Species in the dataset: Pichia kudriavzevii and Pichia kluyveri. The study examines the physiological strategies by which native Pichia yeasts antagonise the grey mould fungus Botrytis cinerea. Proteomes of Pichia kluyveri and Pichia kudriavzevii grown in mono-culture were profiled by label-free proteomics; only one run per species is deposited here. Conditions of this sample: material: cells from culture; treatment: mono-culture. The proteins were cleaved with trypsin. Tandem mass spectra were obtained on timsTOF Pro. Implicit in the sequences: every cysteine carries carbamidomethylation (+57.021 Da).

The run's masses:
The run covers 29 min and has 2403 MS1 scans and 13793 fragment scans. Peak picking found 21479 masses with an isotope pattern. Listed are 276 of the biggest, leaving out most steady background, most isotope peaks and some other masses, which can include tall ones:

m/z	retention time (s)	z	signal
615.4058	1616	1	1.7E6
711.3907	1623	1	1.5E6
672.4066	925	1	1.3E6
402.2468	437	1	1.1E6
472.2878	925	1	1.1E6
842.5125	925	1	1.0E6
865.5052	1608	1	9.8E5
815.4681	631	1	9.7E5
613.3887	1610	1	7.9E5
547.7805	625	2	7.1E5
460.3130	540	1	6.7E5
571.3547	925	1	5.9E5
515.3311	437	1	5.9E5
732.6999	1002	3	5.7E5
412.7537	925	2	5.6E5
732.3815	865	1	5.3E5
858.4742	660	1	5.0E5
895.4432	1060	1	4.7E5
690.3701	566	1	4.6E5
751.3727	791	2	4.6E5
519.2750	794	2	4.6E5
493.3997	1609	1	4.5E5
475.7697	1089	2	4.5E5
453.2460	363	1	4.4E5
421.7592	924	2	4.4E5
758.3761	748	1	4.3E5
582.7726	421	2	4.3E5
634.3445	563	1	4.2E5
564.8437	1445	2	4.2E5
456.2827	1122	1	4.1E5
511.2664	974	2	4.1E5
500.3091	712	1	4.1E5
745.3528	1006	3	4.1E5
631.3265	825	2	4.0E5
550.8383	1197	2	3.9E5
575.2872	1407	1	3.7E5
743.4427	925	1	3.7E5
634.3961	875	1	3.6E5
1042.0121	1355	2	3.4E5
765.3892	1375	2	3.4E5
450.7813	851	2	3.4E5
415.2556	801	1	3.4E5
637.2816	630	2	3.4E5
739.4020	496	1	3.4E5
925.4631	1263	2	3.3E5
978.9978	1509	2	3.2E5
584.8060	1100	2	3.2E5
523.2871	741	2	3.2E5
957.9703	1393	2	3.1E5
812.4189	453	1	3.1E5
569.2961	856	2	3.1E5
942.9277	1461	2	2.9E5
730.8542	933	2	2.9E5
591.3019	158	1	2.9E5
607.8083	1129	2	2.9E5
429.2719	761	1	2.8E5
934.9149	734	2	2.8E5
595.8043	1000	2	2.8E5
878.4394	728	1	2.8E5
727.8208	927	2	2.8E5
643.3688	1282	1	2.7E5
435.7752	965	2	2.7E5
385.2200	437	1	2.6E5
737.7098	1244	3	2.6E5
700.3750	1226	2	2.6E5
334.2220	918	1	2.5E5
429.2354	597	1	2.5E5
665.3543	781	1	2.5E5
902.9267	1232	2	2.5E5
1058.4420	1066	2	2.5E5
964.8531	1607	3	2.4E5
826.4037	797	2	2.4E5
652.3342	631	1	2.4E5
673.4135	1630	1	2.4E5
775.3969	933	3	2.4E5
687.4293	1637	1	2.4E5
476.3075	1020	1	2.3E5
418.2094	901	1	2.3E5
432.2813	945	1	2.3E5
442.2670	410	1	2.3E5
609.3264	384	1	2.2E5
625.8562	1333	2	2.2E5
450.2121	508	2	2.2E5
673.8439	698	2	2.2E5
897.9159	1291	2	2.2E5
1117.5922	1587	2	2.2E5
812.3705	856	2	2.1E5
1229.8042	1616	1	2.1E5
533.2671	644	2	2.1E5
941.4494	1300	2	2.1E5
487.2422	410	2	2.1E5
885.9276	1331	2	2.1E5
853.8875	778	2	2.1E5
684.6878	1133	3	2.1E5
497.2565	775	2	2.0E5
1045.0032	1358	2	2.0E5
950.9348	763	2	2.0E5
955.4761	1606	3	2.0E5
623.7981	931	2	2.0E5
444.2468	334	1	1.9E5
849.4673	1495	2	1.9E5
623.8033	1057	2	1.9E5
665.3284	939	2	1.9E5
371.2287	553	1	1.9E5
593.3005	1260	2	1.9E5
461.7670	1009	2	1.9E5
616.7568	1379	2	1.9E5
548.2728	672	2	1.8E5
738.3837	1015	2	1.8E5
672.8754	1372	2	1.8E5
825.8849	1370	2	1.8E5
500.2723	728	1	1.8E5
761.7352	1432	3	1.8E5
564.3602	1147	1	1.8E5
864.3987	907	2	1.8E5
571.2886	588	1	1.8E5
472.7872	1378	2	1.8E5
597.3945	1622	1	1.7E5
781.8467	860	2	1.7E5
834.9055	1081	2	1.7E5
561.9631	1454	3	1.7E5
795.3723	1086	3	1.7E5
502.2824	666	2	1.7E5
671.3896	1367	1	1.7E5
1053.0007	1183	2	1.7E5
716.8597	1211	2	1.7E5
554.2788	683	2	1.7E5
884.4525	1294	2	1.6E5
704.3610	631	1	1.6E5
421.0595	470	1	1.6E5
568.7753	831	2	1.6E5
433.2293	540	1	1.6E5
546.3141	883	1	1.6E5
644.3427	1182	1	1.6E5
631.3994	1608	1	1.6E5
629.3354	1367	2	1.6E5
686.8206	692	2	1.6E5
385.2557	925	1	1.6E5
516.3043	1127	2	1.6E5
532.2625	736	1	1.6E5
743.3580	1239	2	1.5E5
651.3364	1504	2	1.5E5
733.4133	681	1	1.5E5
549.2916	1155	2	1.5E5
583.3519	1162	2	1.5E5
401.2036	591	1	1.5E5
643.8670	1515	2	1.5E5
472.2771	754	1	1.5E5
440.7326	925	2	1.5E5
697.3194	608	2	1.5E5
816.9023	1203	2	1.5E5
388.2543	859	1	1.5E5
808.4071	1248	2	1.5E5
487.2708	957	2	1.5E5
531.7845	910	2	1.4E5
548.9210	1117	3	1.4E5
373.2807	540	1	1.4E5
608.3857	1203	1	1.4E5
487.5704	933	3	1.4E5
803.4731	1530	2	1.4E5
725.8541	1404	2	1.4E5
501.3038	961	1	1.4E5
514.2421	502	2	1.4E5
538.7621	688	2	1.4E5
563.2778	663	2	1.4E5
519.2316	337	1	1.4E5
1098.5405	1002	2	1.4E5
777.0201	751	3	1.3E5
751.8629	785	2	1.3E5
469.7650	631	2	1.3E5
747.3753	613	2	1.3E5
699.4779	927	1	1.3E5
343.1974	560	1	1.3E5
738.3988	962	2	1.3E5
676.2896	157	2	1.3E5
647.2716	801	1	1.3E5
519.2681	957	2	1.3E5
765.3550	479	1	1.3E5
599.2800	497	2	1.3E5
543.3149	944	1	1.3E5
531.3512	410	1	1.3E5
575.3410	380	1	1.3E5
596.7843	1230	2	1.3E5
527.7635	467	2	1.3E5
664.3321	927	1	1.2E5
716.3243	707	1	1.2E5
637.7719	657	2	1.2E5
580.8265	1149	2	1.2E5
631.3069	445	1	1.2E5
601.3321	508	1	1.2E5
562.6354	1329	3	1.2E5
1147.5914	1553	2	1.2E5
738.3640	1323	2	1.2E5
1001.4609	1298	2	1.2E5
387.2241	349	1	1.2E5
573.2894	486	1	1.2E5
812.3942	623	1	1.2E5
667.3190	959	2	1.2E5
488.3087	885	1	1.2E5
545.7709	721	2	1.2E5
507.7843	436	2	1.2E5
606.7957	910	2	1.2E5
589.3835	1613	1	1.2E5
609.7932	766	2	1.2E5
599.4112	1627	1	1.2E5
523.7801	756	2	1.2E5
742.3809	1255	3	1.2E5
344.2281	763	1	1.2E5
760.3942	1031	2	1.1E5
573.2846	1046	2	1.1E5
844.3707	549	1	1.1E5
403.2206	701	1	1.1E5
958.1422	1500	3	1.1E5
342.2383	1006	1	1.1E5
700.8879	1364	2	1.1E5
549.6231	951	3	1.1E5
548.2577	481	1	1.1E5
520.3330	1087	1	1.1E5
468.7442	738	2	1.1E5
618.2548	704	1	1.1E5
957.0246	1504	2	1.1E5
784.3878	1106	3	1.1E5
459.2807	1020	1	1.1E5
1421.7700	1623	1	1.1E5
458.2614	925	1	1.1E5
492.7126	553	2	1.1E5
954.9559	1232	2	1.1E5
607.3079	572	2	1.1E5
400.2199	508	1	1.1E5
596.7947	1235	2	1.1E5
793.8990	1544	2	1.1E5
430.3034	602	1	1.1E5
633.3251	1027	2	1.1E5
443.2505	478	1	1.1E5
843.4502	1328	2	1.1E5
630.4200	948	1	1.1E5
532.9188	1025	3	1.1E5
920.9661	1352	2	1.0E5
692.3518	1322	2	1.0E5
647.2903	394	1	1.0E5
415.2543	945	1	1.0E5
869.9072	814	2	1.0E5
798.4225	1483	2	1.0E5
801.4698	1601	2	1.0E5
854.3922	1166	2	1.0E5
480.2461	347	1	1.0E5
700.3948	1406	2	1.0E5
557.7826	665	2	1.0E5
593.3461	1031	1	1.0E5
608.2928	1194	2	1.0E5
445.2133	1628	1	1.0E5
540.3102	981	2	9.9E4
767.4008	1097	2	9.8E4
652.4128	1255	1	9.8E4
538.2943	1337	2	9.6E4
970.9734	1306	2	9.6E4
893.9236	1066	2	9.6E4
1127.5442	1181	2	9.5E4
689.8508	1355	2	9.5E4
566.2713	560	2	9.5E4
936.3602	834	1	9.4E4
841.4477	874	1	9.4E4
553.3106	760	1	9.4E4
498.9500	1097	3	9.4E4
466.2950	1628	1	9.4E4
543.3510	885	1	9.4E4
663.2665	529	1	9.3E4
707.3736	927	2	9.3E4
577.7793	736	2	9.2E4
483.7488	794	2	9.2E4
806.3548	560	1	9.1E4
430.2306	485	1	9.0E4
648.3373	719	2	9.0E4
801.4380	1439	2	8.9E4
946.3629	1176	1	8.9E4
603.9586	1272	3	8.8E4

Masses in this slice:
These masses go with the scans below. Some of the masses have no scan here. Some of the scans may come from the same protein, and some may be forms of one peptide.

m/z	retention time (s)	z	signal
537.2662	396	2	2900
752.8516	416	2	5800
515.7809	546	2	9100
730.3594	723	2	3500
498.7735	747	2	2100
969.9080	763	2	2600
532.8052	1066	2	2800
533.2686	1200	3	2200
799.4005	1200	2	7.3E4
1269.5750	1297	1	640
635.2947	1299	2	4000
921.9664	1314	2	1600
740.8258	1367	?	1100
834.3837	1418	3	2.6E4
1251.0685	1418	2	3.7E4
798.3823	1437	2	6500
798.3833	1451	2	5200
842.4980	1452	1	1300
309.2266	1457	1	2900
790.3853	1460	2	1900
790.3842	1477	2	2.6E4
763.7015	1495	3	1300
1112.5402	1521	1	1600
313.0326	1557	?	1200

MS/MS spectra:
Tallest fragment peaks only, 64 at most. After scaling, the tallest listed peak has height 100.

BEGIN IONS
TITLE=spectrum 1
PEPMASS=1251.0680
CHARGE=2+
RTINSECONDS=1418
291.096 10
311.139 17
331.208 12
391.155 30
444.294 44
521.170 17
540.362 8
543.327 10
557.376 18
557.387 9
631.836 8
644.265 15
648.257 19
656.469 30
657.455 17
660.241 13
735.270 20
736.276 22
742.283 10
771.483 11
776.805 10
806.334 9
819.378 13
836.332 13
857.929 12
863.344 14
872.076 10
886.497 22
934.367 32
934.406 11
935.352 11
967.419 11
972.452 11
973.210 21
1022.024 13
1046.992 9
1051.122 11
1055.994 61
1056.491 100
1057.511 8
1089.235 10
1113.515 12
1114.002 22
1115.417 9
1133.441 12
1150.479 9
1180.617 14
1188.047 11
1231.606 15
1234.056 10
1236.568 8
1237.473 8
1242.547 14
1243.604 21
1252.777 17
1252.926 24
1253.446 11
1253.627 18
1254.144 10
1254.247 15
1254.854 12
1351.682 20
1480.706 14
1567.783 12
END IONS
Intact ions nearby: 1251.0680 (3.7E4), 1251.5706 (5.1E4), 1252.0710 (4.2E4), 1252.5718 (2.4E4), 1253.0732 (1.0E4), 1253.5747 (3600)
Ion assignments:
331.208,y3
391.155,b4
444.294,y4
557.376,y5
648.257,b6
735.270,b7
771.483,y7
863.344,b8
886.497,y8
934.367,b9
1046.992,y19-H2O 2+
1055.994,y19 2+
1056.491,y19 2+ isotope
1113.515,y20 2+
1133.441,b11-NH3
1237.473,b12
1242.547,parent-NH3 2+
1351.682,y12
1480.706,y13
1567.783,y14
Rank 1: GAFDPCSQASESNTYDDVLLGVR
ID confidence: 0.99
Runners-up: none found
Protein: PA14 domain-containing protein (C5L36_0B10580, A0A2U9R3A5)

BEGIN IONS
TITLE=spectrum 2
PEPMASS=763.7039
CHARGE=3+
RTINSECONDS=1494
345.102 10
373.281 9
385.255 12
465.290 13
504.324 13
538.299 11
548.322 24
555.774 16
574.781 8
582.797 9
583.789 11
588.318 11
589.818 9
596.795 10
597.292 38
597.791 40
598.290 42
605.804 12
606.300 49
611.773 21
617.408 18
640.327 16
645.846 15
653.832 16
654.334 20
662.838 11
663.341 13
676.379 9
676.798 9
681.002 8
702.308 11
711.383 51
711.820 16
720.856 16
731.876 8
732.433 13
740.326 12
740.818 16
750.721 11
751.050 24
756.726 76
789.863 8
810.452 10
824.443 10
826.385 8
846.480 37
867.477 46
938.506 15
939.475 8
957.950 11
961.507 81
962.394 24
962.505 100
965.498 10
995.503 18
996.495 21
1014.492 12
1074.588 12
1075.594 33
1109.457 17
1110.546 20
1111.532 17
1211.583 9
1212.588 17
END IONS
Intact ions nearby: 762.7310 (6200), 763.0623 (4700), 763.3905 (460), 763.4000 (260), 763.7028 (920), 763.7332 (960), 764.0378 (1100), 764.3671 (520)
Ion assignments:
385.255,y3
548.322,y4
611.773,b11 2+
711.383,y5
711.820,b13 2+
740.326,b14 2+
789.863,b15 2+
810.452,y6
867.477,y7
938.506,y8
962.394,b9
1109.457,b10
Rank 1: SDDAHSSYVFLEAGVYYPIR
ID confidence: 0.90
Runners-up: none found
Protein: PA14 domain-containing protein (C5L36_0B10580, A0A2U9R3A5)

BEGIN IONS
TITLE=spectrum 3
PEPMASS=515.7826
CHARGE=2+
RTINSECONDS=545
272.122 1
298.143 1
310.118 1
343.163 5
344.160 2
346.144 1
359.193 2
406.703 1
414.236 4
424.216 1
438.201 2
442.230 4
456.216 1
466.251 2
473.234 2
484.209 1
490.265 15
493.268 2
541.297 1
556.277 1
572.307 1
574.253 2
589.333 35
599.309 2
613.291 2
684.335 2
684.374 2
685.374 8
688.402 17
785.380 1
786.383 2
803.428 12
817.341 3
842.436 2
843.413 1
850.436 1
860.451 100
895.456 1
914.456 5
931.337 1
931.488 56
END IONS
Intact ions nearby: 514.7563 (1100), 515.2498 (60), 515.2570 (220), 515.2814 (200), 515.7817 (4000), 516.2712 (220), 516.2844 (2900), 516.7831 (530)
Ion assignments:
343.163,b4
344.160,int. NQT
359.193,y3-NH3
414.236,a5
442.230,b5
466.251,y9 2+
473.234,y4-NH3
490.265,y4
541.297,b6
572.307,y5-NH3
589.333,y5
688.402,y6
803.428,y7
842.436,y8-H2O
860.451,y8
914.456,y9-NH3
931.488,y9
Rank 1: VAGDVVNQTK
ID confidence: 0.99
Runners-up: none found
Protein: Uncharacterized protein (BOH78_1578, A0A099P8V7)

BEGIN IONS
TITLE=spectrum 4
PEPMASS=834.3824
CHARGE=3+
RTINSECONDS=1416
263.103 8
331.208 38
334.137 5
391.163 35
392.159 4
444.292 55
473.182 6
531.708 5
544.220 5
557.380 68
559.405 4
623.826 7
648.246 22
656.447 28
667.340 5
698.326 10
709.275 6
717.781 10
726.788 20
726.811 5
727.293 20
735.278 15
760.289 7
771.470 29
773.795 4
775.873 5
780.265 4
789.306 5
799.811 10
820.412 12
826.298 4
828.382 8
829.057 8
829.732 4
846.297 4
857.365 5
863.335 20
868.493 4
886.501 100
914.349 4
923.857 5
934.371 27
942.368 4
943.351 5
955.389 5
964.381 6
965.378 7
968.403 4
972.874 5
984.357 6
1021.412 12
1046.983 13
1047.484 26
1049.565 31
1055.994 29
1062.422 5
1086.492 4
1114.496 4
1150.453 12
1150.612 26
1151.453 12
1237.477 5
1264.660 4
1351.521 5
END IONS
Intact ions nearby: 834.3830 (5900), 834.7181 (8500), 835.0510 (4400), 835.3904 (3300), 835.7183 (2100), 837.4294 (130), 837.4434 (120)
The same neutral mass as scan 1, in a different charge state and at about the same time. The peaks in common include that scan's b9, b12, y3, y4, y5, y7, y8 and y19 2+.
Ion assignments:
263.103,int. FD
331.208,y3
334.137,int. AFD
391.163,b4
444.292,y4
473.182,int. PCSQ
544.220,int. PCSQA
557.380,y5
623.826,y11-H2O 2+
648.246,b6
656.447,y6
667.340,y12-H2O 2+
735.278,b7
771.470,y7
775.873,y14-NH3 2+
828.382,parent-H2O 3+
846.297,b8-NH3
863.335,b8
868.493,y8-H2O
886.501,y8
934.371,b9
1021.412,b10
1046.983,y19-H2O 2+
1047.484,y19-NH3 2+
1049.565,y9
1055.994,y19 2+
1150.453,b11
1150.612,y10
1151.453,b11 isotope
1237.477,b12
1264.660,y11
1351.521,b13
Rank 1: GAFDPCSQASESNTYDDVLLGVR
ID confidence: 0.99
Runners-up: none found
Protein: PA14 domain-containing protein (C5L36_0B10580, A0A2U9R3A5)

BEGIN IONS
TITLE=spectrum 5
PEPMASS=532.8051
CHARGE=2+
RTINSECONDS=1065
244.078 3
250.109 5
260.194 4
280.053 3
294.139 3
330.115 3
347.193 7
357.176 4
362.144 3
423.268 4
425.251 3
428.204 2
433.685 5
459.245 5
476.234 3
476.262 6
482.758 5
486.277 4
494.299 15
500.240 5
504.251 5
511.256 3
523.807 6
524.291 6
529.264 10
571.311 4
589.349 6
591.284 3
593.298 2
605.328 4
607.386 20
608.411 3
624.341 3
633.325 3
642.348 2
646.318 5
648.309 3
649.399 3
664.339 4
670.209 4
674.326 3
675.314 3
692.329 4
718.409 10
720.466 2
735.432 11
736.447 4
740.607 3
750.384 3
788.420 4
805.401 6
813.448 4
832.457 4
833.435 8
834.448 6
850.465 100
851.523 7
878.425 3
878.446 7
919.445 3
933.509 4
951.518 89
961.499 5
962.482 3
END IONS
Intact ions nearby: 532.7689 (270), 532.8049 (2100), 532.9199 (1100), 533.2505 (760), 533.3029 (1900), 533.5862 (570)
Ion assignments:
260.194,y2
357.176,int. DQI
423.268,y3
476.262,y8 2+
494.299,y4
523.807,parent-H2O 2+
524.291,parent-NH3 2+
571.311,b5
607.386,y5
624.341,b6-H2O
642.348,b6
718.409,y6-NH3
735.432,y6
805.401,b7
832.457,y7-H2O
833.435,y7-NH3
850.465,y7
933.509,y8-H2O
951.518,y8
Rank 1: ITDQIAYLK
ID confidence: 0.99
Runners-up: none found
Protein: Sphingolipid long chain base-responsive protein PIL1 (C5L36_0A05730, A0A2U9QYC9)

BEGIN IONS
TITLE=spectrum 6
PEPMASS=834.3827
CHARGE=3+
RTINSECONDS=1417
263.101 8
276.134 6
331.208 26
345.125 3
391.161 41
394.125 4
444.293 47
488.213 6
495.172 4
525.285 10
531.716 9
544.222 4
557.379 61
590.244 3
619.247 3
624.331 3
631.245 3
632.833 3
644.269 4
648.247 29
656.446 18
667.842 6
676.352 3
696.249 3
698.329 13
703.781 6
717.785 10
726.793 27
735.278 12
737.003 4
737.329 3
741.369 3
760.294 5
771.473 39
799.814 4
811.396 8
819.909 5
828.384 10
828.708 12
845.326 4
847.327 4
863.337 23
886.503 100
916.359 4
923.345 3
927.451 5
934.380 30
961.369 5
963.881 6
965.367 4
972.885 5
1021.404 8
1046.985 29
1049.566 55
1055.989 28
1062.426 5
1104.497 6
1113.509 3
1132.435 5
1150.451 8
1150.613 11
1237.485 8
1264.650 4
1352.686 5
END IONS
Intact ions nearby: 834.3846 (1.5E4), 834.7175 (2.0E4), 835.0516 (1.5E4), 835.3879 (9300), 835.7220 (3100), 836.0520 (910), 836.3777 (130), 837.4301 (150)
Same precursor as scan 4 and at about the same time. Shared peaks include scan 4's y5, y6, y7, y8, y9, y10, y11 and y19 2+.
Ion assignments:
263.101,int. FD
276.134,b3
331.208,y3
345.125,int. PCS
391.161,b4
394.125,int. YDD
444.293,y4
488.213,b5
495.172,int. TYDD
525.285,y9 2+
544.222,int. PCSQA
557.379,y5
632.833,y11 2+
648.247,b6
656.446,y6
667.842,y12-NH3 2+
676.352,y12 2+
735.278,b7
771.473,y7
811.396,y15-NH3 2+
819.909,y15 2+
828.384,parent-H2O 3+
828.708,parent-NH3 3+
845.326,b8-H2O
863.337,b8
886.503,y8
916.359,b9-H2O
927.451,y17 2+
934.380,b9
1021.404,b10
1046.985,y19-H2O 2+
1049.566,y9
1055.989,y19 2+
1104.497,y20-H2O 2+
1113.509,y20 2+
1132.435,b11-H2O
1150.451,b11
1150.613,y10
1237.485,b12
1264.650,y11
Rank 1: GAFDPCSQASESNTYDDVLLGVR
ID confidence: 0.99
Runners-up: none found
Protein: PA14 domain-containing protein (C5L36_0B10580, A0A2U9R3A5)

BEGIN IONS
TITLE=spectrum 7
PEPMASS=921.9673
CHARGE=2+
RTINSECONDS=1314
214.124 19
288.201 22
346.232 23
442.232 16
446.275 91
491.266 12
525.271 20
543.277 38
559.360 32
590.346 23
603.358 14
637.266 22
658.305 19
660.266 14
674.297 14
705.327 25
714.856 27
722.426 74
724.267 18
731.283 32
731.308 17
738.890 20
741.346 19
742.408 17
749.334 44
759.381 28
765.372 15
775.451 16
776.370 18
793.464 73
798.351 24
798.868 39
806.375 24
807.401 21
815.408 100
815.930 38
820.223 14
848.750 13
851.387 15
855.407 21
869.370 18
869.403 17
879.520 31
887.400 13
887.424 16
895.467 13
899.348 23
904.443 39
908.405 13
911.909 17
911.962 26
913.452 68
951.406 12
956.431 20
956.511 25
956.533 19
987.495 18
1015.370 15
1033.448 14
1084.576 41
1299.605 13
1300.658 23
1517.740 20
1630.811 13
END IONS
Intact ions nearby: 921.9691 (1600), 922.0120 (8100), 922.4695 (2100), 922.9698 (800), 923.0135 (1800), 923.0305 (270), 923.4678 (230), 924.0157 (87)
Ion assignments:
288.201,y2
442.232,b4
446.275,y4
525.271,b5-H2O
543.277,b5
559.360,y5
658.305,b6
722.426,y6
741.346,b7-H2O
775.451,y7-H2O
793.464,y7
815.408,y14 2+
869.403,b8-H2O
887.400,b8
913.452,parent-NH3 2+
956.511,y8
1033.448,b9-NH3
1084.576,y9
1300.658,y11
Rank 1: VNLDTDTQYAYLTGIR
ID confidence: 0.60
Runners-up: VNIDTDTQYAYLTGIR, 0.40
Protein: Fructose-bisphosphate aldolase (DAPK24_044280, A0AAV5R8F9)

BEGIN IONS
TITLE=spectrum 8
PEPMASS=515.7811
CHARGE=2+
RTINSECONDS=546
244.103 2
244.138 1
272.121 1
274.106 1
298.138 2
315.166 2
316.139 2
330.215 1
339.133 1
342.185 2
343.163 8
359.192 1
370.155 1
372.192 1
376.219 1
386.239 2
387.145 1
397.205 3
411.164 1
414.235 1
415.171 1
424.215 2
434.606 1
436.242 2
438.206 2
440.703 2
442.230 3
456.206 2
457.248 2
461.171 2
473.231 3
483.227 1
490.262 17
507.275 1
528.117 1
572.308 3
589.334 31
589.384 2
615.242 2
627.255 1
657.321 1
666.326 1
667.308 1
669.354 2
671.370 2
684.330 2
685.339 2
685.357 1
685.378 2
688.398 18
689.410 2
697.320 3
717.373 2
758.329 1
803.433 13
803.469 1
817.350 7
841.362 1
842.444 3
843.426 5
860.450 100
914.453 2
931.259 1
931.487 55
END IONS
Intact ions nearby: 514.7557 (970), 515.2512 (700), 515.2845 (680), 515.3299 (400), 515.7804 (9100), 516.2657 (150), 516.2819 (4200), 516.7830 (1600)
The same precursor as scan 3 and at about the same time. Shared peaks include scan 3's b4, b5, y4, y5, y6, y7, y8 and y9.
Ion assignments:
315.166,a4
343.163,b4
359.192,y3-NH3
376.219,y3
414.235,a5
424.215,b5-H2O
442.230,b5
457.248,y9-H2O 2+
473.231,y4-NH3
490.262,y4
507.275,parent-NH3 2+
572.308,y5-NH3
589.334,y5
671.370,y6-NH3
688.398,y6
803.433,y7
842.444,y8-H2O
843.426,y8-NH3
860.450,y8
914.453,y9-NH3
931.487,y9
Rank 1: VAGDVVNQTK
ID confidence: 0.99
Runners-up: none found
Protein: Uncharacterized protein (BOH78_1578, A0A099P8V7)

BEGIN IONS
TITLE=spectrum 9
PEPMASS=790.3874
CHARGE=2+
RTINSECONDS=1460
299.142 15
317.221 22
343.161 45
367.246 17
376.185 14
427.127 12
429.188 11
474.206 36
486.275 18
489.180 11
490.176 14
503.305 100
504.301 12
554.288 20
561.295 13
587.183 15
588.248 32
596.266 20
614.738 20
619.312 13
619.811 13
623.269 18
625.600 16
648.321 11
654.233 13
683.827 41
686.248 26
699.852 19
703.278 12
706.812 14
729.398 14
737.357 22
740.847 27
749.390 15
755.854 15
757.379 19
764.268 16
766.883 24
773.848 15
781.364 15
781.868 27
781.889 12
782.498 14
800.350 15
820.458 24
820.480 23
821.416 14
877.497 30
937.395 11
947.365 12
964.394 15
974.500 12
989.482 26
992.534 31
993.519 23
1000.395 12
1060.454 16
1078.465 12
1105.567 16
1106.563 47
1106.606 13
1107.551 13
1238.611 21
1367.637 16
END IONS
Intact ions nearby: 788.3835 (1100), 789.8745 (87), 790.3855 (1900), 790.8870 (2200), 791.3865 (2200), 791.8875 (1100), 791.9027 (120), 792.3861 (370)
Ion assignments:
317.221,y3
343.161,b3
474.206,b4
486.275,y4-NH3
489.180,int. NEMN
503.305,y4
588.248,b5
619.312,y11 2+
619.811,y11 2+ isotope
683.827,y12 2+
686.248,b6-NH3
703.278,b6
740.847,y13 2+
781.364,parent-H2O 2+
781.868,parent-NH3 2+
820.480,y7
877.497,y8
947.365,b9-NH3
964.394,b9
974.500,y9-H2O
992.534,y9
1060.454,b10-NH3
1106.563,y10
Rank 1: VNEMNDGGFIWLGK
ID confidence: 0.99
Runners-up: none found
Protein: PA14 domain-containing protein (C5L36_0B10580, A0A2U9R3A5)

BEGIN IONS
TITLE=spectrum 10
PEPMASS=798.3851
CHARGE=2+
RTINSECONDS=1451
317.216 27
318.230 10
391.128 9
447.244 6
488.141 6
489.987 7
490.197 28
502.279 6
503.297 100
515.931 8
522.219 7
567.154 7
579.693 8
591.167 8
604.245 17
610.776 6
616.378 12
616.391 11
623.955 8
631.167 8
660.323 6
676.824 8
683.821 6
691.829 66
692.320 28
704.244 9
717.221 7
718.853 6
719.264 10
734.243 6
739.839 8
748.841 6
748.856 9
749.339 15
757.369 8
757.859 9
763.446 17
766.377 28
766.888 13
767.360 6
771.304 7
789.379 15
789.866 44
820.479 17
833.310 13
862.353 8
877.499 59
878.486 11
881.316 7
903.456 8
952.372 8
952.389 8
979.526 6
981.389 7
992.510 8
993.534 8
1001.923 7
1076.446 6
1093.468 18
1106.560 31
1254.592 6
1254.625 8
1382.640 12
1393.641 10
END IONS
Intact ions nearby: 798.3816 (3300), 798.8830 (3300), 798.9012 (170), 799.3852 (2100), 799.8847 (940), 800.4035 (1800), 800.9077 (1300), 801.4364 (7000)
Against scan 9, the neutral mass is about 16.00 Da heavier. Shared peaks include scan 9's y3, y4, y7, y8 and y10. Moved by the same mass, divided by the ion's charge: scan 9's b4 to 490.197, b5 to 604.245, b6 to 719.264, y12 2+ to 691.829, y13 2+ to 748.841.
Ion assignments:
317.216,y3
391.128,int. NEM[+15.9949]
490.197,b4
503.297,y4
604.245,b5
616.378,y5
691.829,y12 2+
719.264,b6
739.839,y13-H2O 2+
748.841,y13 2+
763.446,y6
766.377,parent-CH4SO 2+
789.379,parent-H2O 2+
789.866,parent-NH3 2+
820.479,y7
833.310,b8
877.499,y8
992.510,y9
1076.446,b10-NH3
1093.468,b10
1106.560,y10
1382.640,y12
Rank 1: VNEM[+15.9949]NDGGFIWLGK
ID confidence: 0.99
Runners-up: none found
Protein: PA14 domain-containing protein (C5L36_0B10580, A0A2U9R3A5)

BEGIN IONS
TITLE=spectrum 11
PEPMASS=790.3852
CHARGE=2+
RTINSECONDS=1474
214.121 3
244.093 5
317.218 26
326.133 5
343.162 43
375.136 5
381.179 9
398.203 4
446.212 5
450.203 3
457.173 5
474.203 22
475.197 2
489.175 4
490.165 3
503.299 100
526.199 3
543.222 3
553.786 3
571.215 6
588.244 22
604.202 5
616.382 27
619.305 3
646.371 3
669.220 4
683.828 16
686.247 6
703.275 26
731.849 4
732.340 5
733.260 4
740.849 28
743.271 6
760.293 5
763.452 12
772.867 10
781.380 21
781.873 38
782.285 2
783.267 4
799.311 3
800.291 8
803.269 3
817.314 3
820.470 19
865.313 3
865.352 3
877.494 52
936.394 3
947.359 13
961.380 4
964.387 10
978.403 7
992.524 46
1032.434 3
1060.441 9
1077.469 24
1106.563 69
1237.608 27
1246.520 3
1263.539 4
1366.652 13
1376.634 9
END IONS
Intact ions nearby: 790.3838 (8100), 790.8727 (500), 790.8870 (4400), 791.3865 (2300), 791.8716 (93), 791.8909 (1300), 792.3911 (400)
Same precursor as scan 9 and at about the same time. Shared peaks include that scan's y4, y7, y8, y9, y10, y11 2+, y12 2+ and y13 2+.
Ion assignments:
214.121,b2
244.093,int. NE
317.218,y3
326.133,b3-NH3
343.162,b3
375.136,int. NEM
457.173,b4-NH3
474.203,b4
489.175,int. NEMN
503.299,y4
553.786,y10 2+
571.215,b5-NH3
588.244,b5
616.382,y5
619.305,y11 2+
683.828,y12 2+
686.247,b6-NH3
703.275,b6
731.849,y13-H2O 2+
732.340,y13-NH3 2+
740.849,y13 2+
743.271,b7-NH3
760.293,b7
763.452,y6
781.380,parent-H2O 2+
781.873,parent-NH3 2+
799.311,b8-H2O
800.291,b8-NH3
817.314,b8
820.470,y7
877.494,y8
936.394,a9
947.359,b9-NH3
964.387,b9
992.524,y9
1060.441,b10-NH3
1077.469,b10
1106.563,y10
1237.608,y11
1246.520,b11-NH3
1263.539,b11
1366.652,y12
1376.634,b12
Rank 1: VNEMNDGGFIWLGK
ID confidence: 0.99
Runners-up: none found
Protein: PA14 domain-containing protein (C5L36_0B10580, A0A2U9R3A5)

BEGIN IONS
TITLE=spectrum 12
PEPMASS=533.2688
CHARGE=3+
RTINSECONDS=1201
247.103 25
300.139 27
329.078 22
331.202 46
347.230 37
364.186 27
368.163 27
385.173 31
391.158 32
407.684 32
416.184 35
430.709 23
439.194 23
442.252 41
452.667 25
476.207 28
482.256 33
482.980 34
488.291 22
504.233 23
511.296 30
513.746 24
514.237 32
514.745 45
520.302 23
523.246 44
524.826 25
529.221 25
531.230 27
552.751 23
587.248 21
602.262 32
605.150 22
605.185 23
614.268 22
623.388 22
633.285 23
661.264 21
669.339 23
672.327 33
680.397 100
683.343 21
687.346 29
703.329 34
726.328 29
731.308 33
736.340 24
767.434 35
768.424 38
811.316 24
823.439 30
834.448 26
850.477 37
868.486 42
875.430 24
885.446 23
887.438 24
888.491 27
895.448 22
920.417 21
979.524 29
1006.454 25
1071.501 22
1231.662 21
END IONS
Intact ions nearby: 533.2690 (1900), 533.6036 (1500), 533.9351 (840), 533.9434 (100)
Ion assignments:
347.230,y3
364.186,int. YTV
368.163,b3
531.230,b4
602.262,b5
623.388,y5
680.397,y6
767.434,y7
850.477,y8-H2O
868.486,y8
979.524,y9-NH3
1071.501,b10-NH3
Rank 1: GFYYAQTSGIYTVK
ID confidence: 0.99
Runners-up: none found
Protein: PA14 domain-containing protein (C5L36_0B10580, A0A2U9R3A5)

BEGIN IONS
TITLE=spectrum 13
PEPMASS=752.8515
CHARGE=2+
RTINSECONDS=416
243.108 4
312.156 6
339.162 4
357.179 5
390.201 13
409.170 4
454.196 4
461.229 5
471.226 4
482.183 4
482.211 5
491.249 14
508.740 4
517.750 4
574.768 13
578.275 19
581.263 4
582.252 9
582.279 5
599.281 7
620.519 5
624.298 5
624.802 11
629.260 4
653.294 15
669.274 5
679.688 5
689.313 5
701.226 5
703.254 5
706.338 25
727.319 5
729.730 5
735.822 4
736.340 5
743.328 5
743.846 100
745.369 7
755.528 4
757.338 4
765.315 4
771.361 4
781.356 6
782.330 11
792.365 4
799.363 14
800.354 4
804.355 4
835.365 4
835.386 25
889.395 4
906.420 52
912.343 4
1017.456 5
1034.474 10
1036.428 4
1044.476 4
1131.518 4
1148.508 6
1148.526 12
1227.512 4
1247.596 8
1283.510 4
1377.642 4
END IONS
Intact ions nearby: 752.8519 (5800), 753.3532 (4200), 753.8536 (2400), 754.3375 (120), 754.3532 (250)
Ion assignments:
243.108,int. NQ
339.162,b3-H2O
357.179,b3
390.201,y3
454.196,b4-NH3
471.226,b4
491.249,y4
508.740,y9-H2O 2+
517.750,y9 2+
574.768,y10 2+
578.275,y5
581.263,b5-H2O
582.252,b5-NH3
599.281,b5
624.298,y11 2+
653.294,b6-NH3
689.313,y6-NH3
706.338,y6
743.846,parent-H2O 2+
781.356,b7-H2O
782.330,b7-NH3
799.363,b7
835.386,y7
889.395,y8-NH3
906.420,y8
1017.456,y9-NH3
1034.474,y9
1148.526,y10
1227.512,b11-NH3
1247.596,y11
Rank 1: QEVNQAEQSTENK
ID confidence: 0.99
Runners-up: none found
Protein: Uncharacterized protein (BOH78_1578, A0A099P8V7)

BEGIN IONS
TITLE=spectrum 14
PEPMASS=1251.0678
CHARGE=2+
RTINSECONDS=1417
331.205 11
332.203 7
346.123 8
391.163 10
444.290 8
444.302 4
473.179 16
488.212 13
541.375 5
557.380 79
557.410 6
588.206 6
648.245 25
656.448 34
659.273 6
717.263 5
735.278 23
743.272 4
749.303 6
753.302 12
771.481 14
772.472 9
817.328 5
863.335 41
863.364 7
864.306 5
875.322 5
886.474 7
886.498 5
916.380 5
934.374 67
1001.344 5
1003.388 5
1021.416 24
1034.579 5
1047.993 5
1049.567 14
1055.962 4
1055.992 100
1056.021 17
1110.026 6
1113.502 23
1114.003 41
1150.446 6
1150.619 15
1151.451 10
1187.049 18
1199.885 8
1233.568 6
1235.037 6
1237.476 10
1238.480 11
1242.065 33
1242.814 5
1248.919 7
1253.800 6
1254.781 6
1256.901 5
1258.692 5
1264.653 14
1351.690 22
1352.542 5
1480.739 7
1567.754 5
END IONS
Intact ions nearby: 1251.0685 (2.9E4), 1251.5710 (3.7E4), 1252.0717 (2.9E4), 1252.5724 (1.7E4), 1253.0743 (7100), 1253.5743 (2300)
The same precursor as scan 1 and at about the same time. The peaks in common include scan 1's y4, y5, y7, y8, y12, y14, y19 2+ and y20 2+.
Ion assignments:
331.205,y3
391.163,b4
444.290,y4
473.179,int. PCSQ
488.212,b5
557.380,y5
648.245,b6
656.448,y6
717.263,b7-H2O
735.278,b7
771.481,y7
863.335,b8
886.498,y8
934.374,b9
1003.388,b10-H2O
1021.416,b10
1049.567,y9
1055.992,y19 2+
1113.502,y20 2+
1114.003,y20 2+ isotope
1150.446,b11
1150.619,y10
1187.049,y21 2+
1237.476,b12
1238.480,b12 isotope
1242.065,parent-H2O 2+
1264.653,y11
1351.690,y12
1480.739,y13
1567.754,y14
Rank 1: GAFDPCSQASESNTYDDVLLGVR
ID confidence: 0.99
Runners-up: none found
Protein: PA14 domain-containing protein (C5L36_0B10580, A0A2U9R3A5)

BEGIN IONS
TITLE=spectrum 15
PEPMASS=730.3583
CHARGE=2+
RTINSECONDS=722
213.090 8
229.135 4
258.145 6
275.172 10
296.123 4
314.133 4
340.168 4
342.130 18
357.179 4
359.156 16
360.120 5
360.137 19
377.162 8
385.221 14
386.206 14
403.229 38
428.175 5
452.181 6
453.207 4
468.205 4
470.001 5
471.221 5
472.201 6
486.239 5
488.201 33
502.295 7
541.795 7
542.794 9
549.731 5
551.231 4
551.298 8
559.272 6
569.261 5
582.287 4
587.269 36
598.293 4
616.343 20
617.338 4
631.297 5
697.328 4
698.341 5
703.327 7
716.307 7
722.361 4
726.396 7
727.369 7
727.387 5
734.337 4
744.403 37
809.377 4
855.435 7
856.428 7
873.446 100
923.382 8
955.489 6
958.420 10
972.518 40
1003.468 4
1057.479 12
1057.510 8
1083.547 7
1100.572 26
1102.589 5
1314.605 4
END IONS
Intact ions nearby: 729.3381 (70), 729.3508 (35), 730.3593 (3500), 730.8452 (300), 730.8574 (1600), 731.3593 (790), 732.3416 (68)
Ion assignments:
213.090,b2-H2O
258.145,y2-NH3
275.172,y2
342.130,b3-H2O
357.179,int. EQV
359.156,int. TEQ
360.137,b3
385.221,y3-H2O
386.206,y3-NH3
403.229,y3
471.221,int. VEQN
488.201,b4
502.295,y4
559.272,a5
569.261,b5-H2O
587.269,b5
616.343,y5
716.307,b6
727.369,y6-NH3
744.403,y6
855.435,y7-H2O
856.428,y7-NH3
873.446,y7
955.489,y8-NH3
958.420,b8
972.518,y8
1057.479,b9
1083.547,y9-NH3
1100.572,y9
Rank 1: [+42.0106]-STEQVEQNVQQK
ID confidence: 0.99
Runners-up: none found
Protein: Uncharacterized protein (BOH78_1578, A0A099P8V7)

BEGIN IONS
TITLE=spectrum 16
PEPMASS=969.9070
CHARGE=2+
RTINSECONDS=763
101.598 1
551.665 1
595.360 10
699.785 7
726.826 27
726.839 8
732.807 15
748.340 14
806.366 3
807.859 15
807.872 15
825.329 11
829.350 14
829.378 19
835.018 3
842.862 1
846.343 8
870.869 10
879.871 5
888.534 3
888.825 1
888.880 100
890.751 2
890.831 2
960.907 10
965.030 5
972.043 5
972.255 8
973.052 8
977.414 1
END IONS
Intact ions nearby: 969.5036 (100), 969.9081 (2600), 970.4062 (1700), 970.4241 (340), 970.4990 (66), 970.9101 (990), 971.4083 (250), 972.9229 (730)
Ion assignments: no ion series assigned
Rank 1: unknown

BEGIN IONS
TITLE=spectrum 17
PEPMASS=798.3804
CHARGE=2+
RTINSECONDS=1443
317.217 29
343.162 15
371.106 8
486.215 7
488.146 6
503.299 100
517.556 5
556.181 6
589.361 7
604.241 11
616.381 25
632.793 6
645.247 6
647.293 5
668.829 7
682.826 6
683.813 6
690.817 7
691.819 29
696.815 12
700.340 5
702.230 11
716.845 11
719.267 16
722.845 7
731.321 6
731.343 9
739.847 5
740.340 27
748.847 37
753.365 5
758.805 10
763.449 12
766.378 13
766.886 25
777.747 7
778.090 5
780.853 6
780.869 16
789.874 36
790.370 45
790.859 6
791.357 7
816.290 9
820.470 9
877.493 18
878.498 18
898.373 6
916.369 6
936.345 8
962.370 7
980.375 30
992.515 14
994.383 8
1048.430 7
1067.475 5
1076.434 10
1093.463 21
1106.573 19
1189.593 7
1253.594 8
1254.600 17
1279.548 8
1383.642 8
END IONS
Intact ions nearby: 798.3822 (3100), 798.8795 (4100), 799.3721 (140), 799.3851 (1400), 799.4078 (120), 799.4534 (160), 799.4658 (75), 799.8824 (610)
The same precursor as scan 10 and at about the same time. The peaks in common include that scan's y5, y6, y7, y8, y9, y10, y12 2+ and y13 2+.
Ion assignments:
317.217,y3
343.162,b3
503.299,y4
604.241,b5
616.381,y5
682.826,y12-H2O 2+
691.819,y12 2+
702.230,b6-NH3
716.845,y13-CH4SO 2+
719.267,b6
739.847,y13-H2O 2+
740.340,y13-NH3 2+
748.847,y13 2+
763.449,y6
766.378,parent-CH4SO 2+
766.886,parent-CH4SO 2+ isotope
789.874,parent-NH3 2+
790.370,parent-NH3 2+ isotope
816.290,b8-NH3
820.470,y7
877.493,y8
878.498,y8 isotope
962.370,b9-H2O
980.375,b9
992.515,y9
1076.434,b10-NH3
1093.463,b10
1106.573,y10
1189.593,y11-CH4SO
1253.594,y11
1279.548,b11
Rank 1: VNEM[+15.9949]NDGGFIWLGK
ID confidence: 0.99
Runners-up: none found
Protein: PA14 domain-containing protein (C5L36_0B10580, A0A2U9R3A5)

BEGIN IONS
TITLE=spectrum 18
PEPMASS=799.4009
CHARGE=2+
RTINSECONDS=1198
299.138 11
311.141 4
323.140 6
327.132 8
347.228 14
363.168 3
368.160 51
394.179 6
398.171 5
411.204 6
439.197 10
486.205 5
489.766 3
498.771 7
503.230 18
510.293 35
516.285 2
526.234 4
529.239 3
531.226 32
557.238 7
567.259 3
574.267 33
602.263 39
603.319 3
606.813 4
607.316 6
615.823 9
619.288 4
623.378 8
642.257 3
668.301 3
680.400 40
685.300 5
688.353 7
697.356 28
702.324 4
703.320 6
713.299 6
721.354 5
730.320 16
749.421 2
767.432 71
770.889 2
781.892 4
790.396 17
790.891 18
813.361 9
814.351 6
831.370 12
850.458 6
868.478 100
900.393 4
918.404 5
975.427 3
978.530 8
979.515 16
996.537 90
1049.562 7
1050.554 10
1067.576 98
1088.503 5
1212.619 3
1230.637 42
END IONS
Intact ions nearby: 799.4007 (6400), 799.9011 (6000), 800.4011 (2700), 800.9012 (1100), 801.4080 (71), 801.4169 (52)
Same neutral mass as scan 12, at another charge and at about the same time. Shared peaks include that scan's b3, b4, b5, y3, y5, y6, y7 and y8.
Ion assignments:
299.138,int. YY-CO
311.141,int. FY
327.132,int. YY
347.228,y3
363.168,int. YAQ
368.160,b3
398.171,int. YYA
489.766,y9-H2O 2+
498.771,y9 2+
503.230,a4
510.293,y4
526.234,int. YYAQ
531.226,b4
574.267,a5
602.263,b5
606.813,y11-H2O 2+
607.316,y11-NH3 2+
615.823,y11 2+
623.378,y5
680.400,y6
688.353,y12-H2O 2+
697.356,y12 2+
702.324,a6
713.299,b6-NH3
730.320,b6
749.421,y7-H2O
767.432,y7
770.889,y13 2+
790.396,parent-H2O 2+
790.891,parent-NH3 2+
813.361,b7-H2O
814.351,b7-NH3
831.370,b7
868.478,y8
900.393,b8-H2O
918.404,b8
975.427,b9
978.530,y9-H2O
979.515,y9-NH3
996.537,y9
1049.562,y10-H2O
1050.554,y10-NH3
1067.576,y10
1088.503,b10
1212.619,y11-H2O
1230.637,y11
Rank 1: GFYYAQTSGIYTVK
ID confidence: 0.99
Runners-up: none found
Protein: PA14 domain-containing protein (C5L36_0B10580, A0A2U9R3A5)

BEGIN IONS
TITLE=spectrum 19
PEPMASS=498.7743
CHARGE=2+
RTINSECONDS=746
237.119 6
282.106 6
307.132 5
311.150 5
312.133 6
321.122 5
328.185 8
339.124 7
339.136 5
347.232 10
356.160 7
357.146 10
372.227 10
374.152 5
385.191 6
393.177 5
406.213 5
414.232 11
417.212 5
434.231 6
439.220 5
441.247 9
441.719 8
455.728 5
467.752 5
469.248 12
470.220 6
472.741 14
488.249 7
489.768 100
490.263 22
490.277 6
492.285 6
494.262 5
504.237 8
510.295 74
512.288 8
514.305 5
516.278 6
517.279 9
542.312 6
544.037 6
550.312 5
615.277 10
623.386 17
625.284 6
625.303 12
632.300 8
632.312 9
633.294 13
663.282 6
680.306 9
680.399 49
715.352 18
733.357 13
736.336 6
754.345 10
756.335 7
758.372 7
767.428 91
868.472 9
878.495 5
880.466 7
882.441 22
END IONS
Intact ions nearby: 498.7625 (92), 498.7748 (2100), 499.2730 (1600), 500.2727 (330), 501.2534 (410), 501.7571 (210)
Relative to scan 12, the neutral mass is about 601.25 Da lighter. Recurring here: that scan's y3, y5, y6, y7 and y8.
Ion assignments:
347.232,y3
356.160,b4-H2O
357.146,b4-NH3
469.248,b5-H2O
470.220,b5-NH3
489.768,parent-H2O 2+
490.263,parent-NH3 2+
492.285,y4-H2O
510.295,y4
623.386,y5
632.300,b6-H2O
633.294,b6-NH3
680.399,y6
733.357,b7-H2O
767.428,y7
868.472,y8
Rank 1: QTSGIYTVK
ID confidence: 0.99
Runners-up: none found
Protein: PA14 domain-containing protein (C5L36_0B10580, A0A2U9R3A5)

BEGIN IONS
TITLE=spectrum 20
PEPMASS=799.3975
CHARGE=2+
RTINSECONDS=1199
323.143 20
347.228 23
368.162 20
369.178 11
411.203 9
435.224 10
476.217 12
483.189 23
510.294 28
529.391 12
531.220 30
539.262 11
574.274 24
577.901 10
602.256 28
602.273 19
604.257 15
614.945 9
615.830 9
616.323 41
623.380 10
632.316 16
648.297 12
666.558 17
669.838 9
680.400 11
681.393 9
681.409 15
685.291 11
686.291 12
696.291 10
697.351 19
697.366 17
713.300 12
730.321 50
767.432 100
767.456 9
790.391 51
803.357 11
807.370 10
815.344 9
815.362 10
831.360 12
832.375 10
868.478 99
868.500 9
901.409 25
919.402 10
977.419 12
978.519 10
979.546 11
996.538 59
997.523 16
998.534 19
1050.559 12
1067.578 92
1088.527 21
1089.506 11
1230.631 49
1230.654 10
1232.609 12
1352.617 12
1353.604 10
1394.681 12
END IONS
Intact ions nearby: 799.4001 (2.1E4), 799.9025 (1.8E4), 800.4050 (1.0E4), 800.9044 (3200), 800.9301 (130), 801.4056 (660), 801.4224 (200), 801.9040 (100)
The same neutral mass as scan 12, in a different charge state and at about the same time. Recurring here: scan 12's b3, b4, b5, y3, y5, y6, y7 and y8.
Ion assignments:
347.228,y3
368.162,b3
435.224,int. GIYT
510.294,y4
531.220,b4
602.256,b5
615.830,y11 2+
623.380,y5
680.400,y6
697.351,y12 2+
713.300,b6-NH3
730.321,b6
767.432,y7
790.391,parent-H2O 2+
831.360,b7
868.478,y8
978.519,y9-H2O
996.538,y9
1050.559,y10-NH3
1067.578,y10
1230.631,y11
1352.617,b12
Rank 1: GFYYAQTSGIYTVK
ID confidence: 0.99
Runners-up: none found
Protein: PA14 domain-containing protein (C5L36_0B10580, A0A2U9R3A5)

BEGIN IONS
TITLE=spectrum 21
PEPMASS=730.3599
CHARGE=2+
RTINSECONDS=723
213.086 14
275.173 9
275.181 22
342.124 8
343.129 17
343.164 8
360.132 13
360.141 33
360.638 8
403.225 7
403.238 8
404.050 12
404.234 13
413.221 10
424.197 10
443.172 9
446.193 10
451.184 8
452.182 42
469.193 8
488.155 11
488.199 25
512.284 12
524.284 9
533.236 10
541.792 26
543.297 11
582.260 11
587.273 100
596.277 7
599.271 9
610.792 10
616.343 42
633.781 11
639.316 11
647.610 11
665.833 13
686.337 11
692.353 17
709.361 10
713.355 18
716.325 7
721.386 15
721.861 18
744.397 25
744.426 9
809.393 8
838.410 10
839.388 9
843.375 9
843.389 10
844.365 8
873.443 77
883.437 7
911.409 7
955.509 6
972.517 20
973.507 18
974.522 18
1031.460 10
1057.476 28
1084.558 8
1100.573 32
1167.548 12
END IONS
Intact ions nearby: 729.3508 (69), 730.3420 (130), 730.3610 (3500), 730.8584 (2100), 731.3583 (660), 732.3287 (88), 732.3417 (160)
Same precursor as scan 15 and at about the same time. Shared peaks include scan 15's b9, y2, y3, y5, y6, y7, y8 and y9.
Ion assignments:
213.086,b2-H2O
275.173,y2
342.124,b3-H2O
360.141,b3
403.225,y3
488.199,b4
541.792,y9-H2O 2+
587.273,b5
616.343,y5
665.833,y11 2+
744.397,y6
844.365,b7
873.443,y7
972.517,y8
1057.476,b9
1100.573,y9
1167.548,b10-H2O
Rank 1: [+42.0106]-STEQVEQNVQQK
ID confidence: 0.99
Runners-up: none found
Protein: Uncharacterized protein (BOH78_1578, A0A099P8V7)

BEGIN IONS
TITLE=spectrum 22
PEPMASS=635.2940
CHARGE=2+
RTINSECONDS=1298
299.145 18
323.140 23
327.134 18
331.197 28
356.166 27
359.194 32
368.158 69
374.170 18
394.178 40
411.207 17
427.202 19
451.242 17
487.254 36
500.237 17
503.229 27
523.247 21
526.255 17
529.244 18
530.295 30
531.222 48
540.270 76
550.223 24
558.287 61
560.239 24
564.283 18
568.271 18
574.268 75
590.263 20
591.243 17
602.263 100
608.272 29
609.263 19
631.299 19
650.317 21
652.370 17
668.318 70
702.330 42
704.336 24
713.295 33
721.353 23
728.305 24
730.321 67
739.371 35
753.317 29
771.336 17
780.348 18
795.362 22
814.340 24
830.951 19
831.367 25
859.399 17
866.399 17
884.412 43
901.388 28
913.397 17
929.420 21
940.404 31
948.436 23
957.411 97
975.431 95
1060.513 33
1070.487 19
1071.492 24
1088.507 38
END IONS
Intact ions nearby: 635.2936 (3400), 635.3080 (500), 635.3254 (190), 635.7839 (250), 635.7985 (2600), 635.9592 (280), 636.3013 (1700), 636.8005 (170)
Compared with scan 20, the neutral mass is about 328.21 Da lighter. Shared peaks include scan 20's b3, b4, b5, b6 and b7. Moved by the same mass: scan 20's y8 to 540.270 (y5 here), y9 to 668.318 (y6 here), y10 to 739.371 (y7 here).
Ion assignments:
327.134,int. YY
359.194,int. TSGI
368.158,b3
374.170,int. QTSG
503.229,a4
531.222,b4
540.270,y5
574.268,a5
602.263,b5
650.317,y6-H2O
668.318,y6
702.330,a6
713.295,b6-NH3
721.353,y7-H2O
730.321,b6
739.371,y7
814.340,b7-NH3
831.367,b7
884.412,y8-H2O
901.388,b8-NH3
957.411,b9-H2O
975.431,b9
1060.513,a10
1070.487,b10-H2O
1071.492,b10-NH3
1088.507,b10
Rank 1: GFYYAQTSGIY
ID confidence: 0.99
Runners-up: none found
Protein: PA14 domain-containing protein (C5L36_0B10580, A0A2U9R3A5)

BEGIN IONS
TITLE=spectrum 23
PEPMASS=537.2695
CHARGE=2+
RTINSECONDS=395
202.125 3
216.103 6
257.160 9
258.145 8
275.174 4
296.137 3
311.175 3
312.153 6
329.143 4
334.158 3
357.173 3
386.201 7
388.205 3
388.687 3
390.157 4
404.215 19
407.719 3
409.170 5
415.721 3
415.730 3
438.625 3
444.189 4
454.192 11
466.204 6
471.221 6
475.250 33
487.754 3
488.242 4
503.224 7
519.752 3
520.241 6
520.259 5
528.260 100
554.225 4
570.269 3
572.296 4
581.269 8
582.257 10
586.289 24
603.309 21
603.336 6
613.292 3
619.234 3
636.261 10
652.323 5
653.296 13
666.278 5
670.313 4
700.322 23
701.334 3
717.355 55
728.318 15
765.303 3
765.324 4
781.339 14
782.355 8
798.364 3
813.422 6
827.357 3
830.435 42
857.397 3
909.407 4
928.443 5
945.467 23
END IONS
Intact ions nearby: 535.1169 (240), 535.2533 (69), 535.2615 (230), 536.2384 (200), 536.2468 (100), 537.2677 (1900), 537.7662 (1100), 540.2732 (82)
Ion assignments:
257.160,y2-H2O
258.145,y2-NH3
275.174,y2
329.143,int. QAE
357.173,b3
386.201,y3-H2O
404.215,y3
415.721,y7 2+
454.192,b4-NH3
471.221,b4
475.250,y4
528.260,parent-H2O 2+
581.269,b5-H2O
582.257,b5-NH3
586.289,y5-NH3
603.309,y5
653.296,b6-NH3
670.313,b6
700.322,y6-NH3
717.355,y6
781.339,b7-H2O
813.422,y7-NH3
830.435,y7
909.407,b8-H2O
928.443,y8-NH3
945.467,y8
Rank 1: QDINQAEQK
ID confidence: 0.99
Runners-up: none found
Protein: Uncharacterized protein (BOH78_1578, A0A099P8V7)

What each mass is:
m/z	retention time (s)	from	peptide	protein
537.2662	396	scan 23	QDINQAEQK	Uncharacterized protein (A0A099P8V7)
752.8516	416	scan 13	QEVNQAEQSTENK	Uncharacterized protein (A0A099P8V7)
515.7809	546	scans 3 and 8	VAGDVVNQTK	Uncharacterized protein (A0A099P8V7)
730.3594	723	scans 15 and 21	[+42.0106]-STEQVEQNVQQK	Uncharacterized protein (A0A099P8V7)
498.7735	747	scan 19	QTSGIYTVK	PA14 domain-containing protein (A0A2U9R3A5)
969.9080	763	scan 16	unknown	-
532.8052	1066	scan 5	ITDQIAYLK	Sphingolipid long chain base-responsive protein PIL1 (A0A2U9QYC9)
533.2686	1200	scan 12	GFYYAQTSGIYTVK	PA14 domain-containing protein (A0A2U9R3A5)
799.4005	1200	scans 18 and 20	GFYYAQTSGIYTVK	PA14 domain-containing protein (A0A2U9R3A5)
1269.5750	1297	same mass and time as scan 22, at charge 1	GFYYAQTSGIY	PA14 domain-containing protein (A0A2U9R3A5)
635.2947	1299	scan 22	GFYYAQTSGIY	PA14 domain-containing protein (A0A2U9R3A5)
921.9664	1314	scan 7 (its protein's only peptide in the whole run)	VNLDTDTQYAYLTGIR (I or L uncertain)	Fructose-bisphosphate aldolase (A0AAV5R8F9) (rests on one peptide)
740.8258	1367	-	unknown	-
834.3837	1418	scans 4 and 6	GAFDPCSQASESNTYDDVLLGVR	PA14 domain-containing protein (A0A2U9R3A5)
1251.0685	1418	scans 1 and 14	GAFDPCSQASESNTYDDVLLGVR	PA14 domain-containing protein (A0A2U9R3A5)
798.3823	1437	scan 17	VNEM[+15.9949]NDGGFIWLGK	PA14 domain-containing protein (A0A2U9R3A5)
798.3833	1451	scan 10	VNEM[+15.9949]NDGGFIWLGK	PA14 domain-containing protein (A0A2U9R3A5)
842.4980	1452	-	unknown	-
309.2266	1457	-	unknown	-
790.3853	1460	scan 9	VNEMNDGGFIWLGK	PA14 domain-containing protein (A0A2U9R3A5)
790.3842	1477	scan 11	VNEMNDGGFIWLGK	PA14 domain-containing protein (A0A2U9R3A5)
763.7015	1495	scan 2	SDDAHSSYVFLEAGVYYPIR	PA14 domain-containing protein (A0A2U9R3A5)
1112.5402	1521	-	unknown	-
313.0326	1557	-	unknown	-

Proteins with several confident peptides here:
- Scans 1, 2, 4, 6, 9, 10, 11, 12, 14, 17, 18, 19, 20 and 22: 6 peptides of PA14 domain-containing protein (C5L36_0B10580, A0A2U9R3A5). These scans cover residues 135-205 of its 1689 residues.
- Scans 3, 8, 13, 15, 21 and 23: 4 peptides of Uncharacterized protein (BOH78_1578, A0A099P8V7). These scans cover residues 2-13, 19-27, 33-45 and 72-81 of its 104 residues.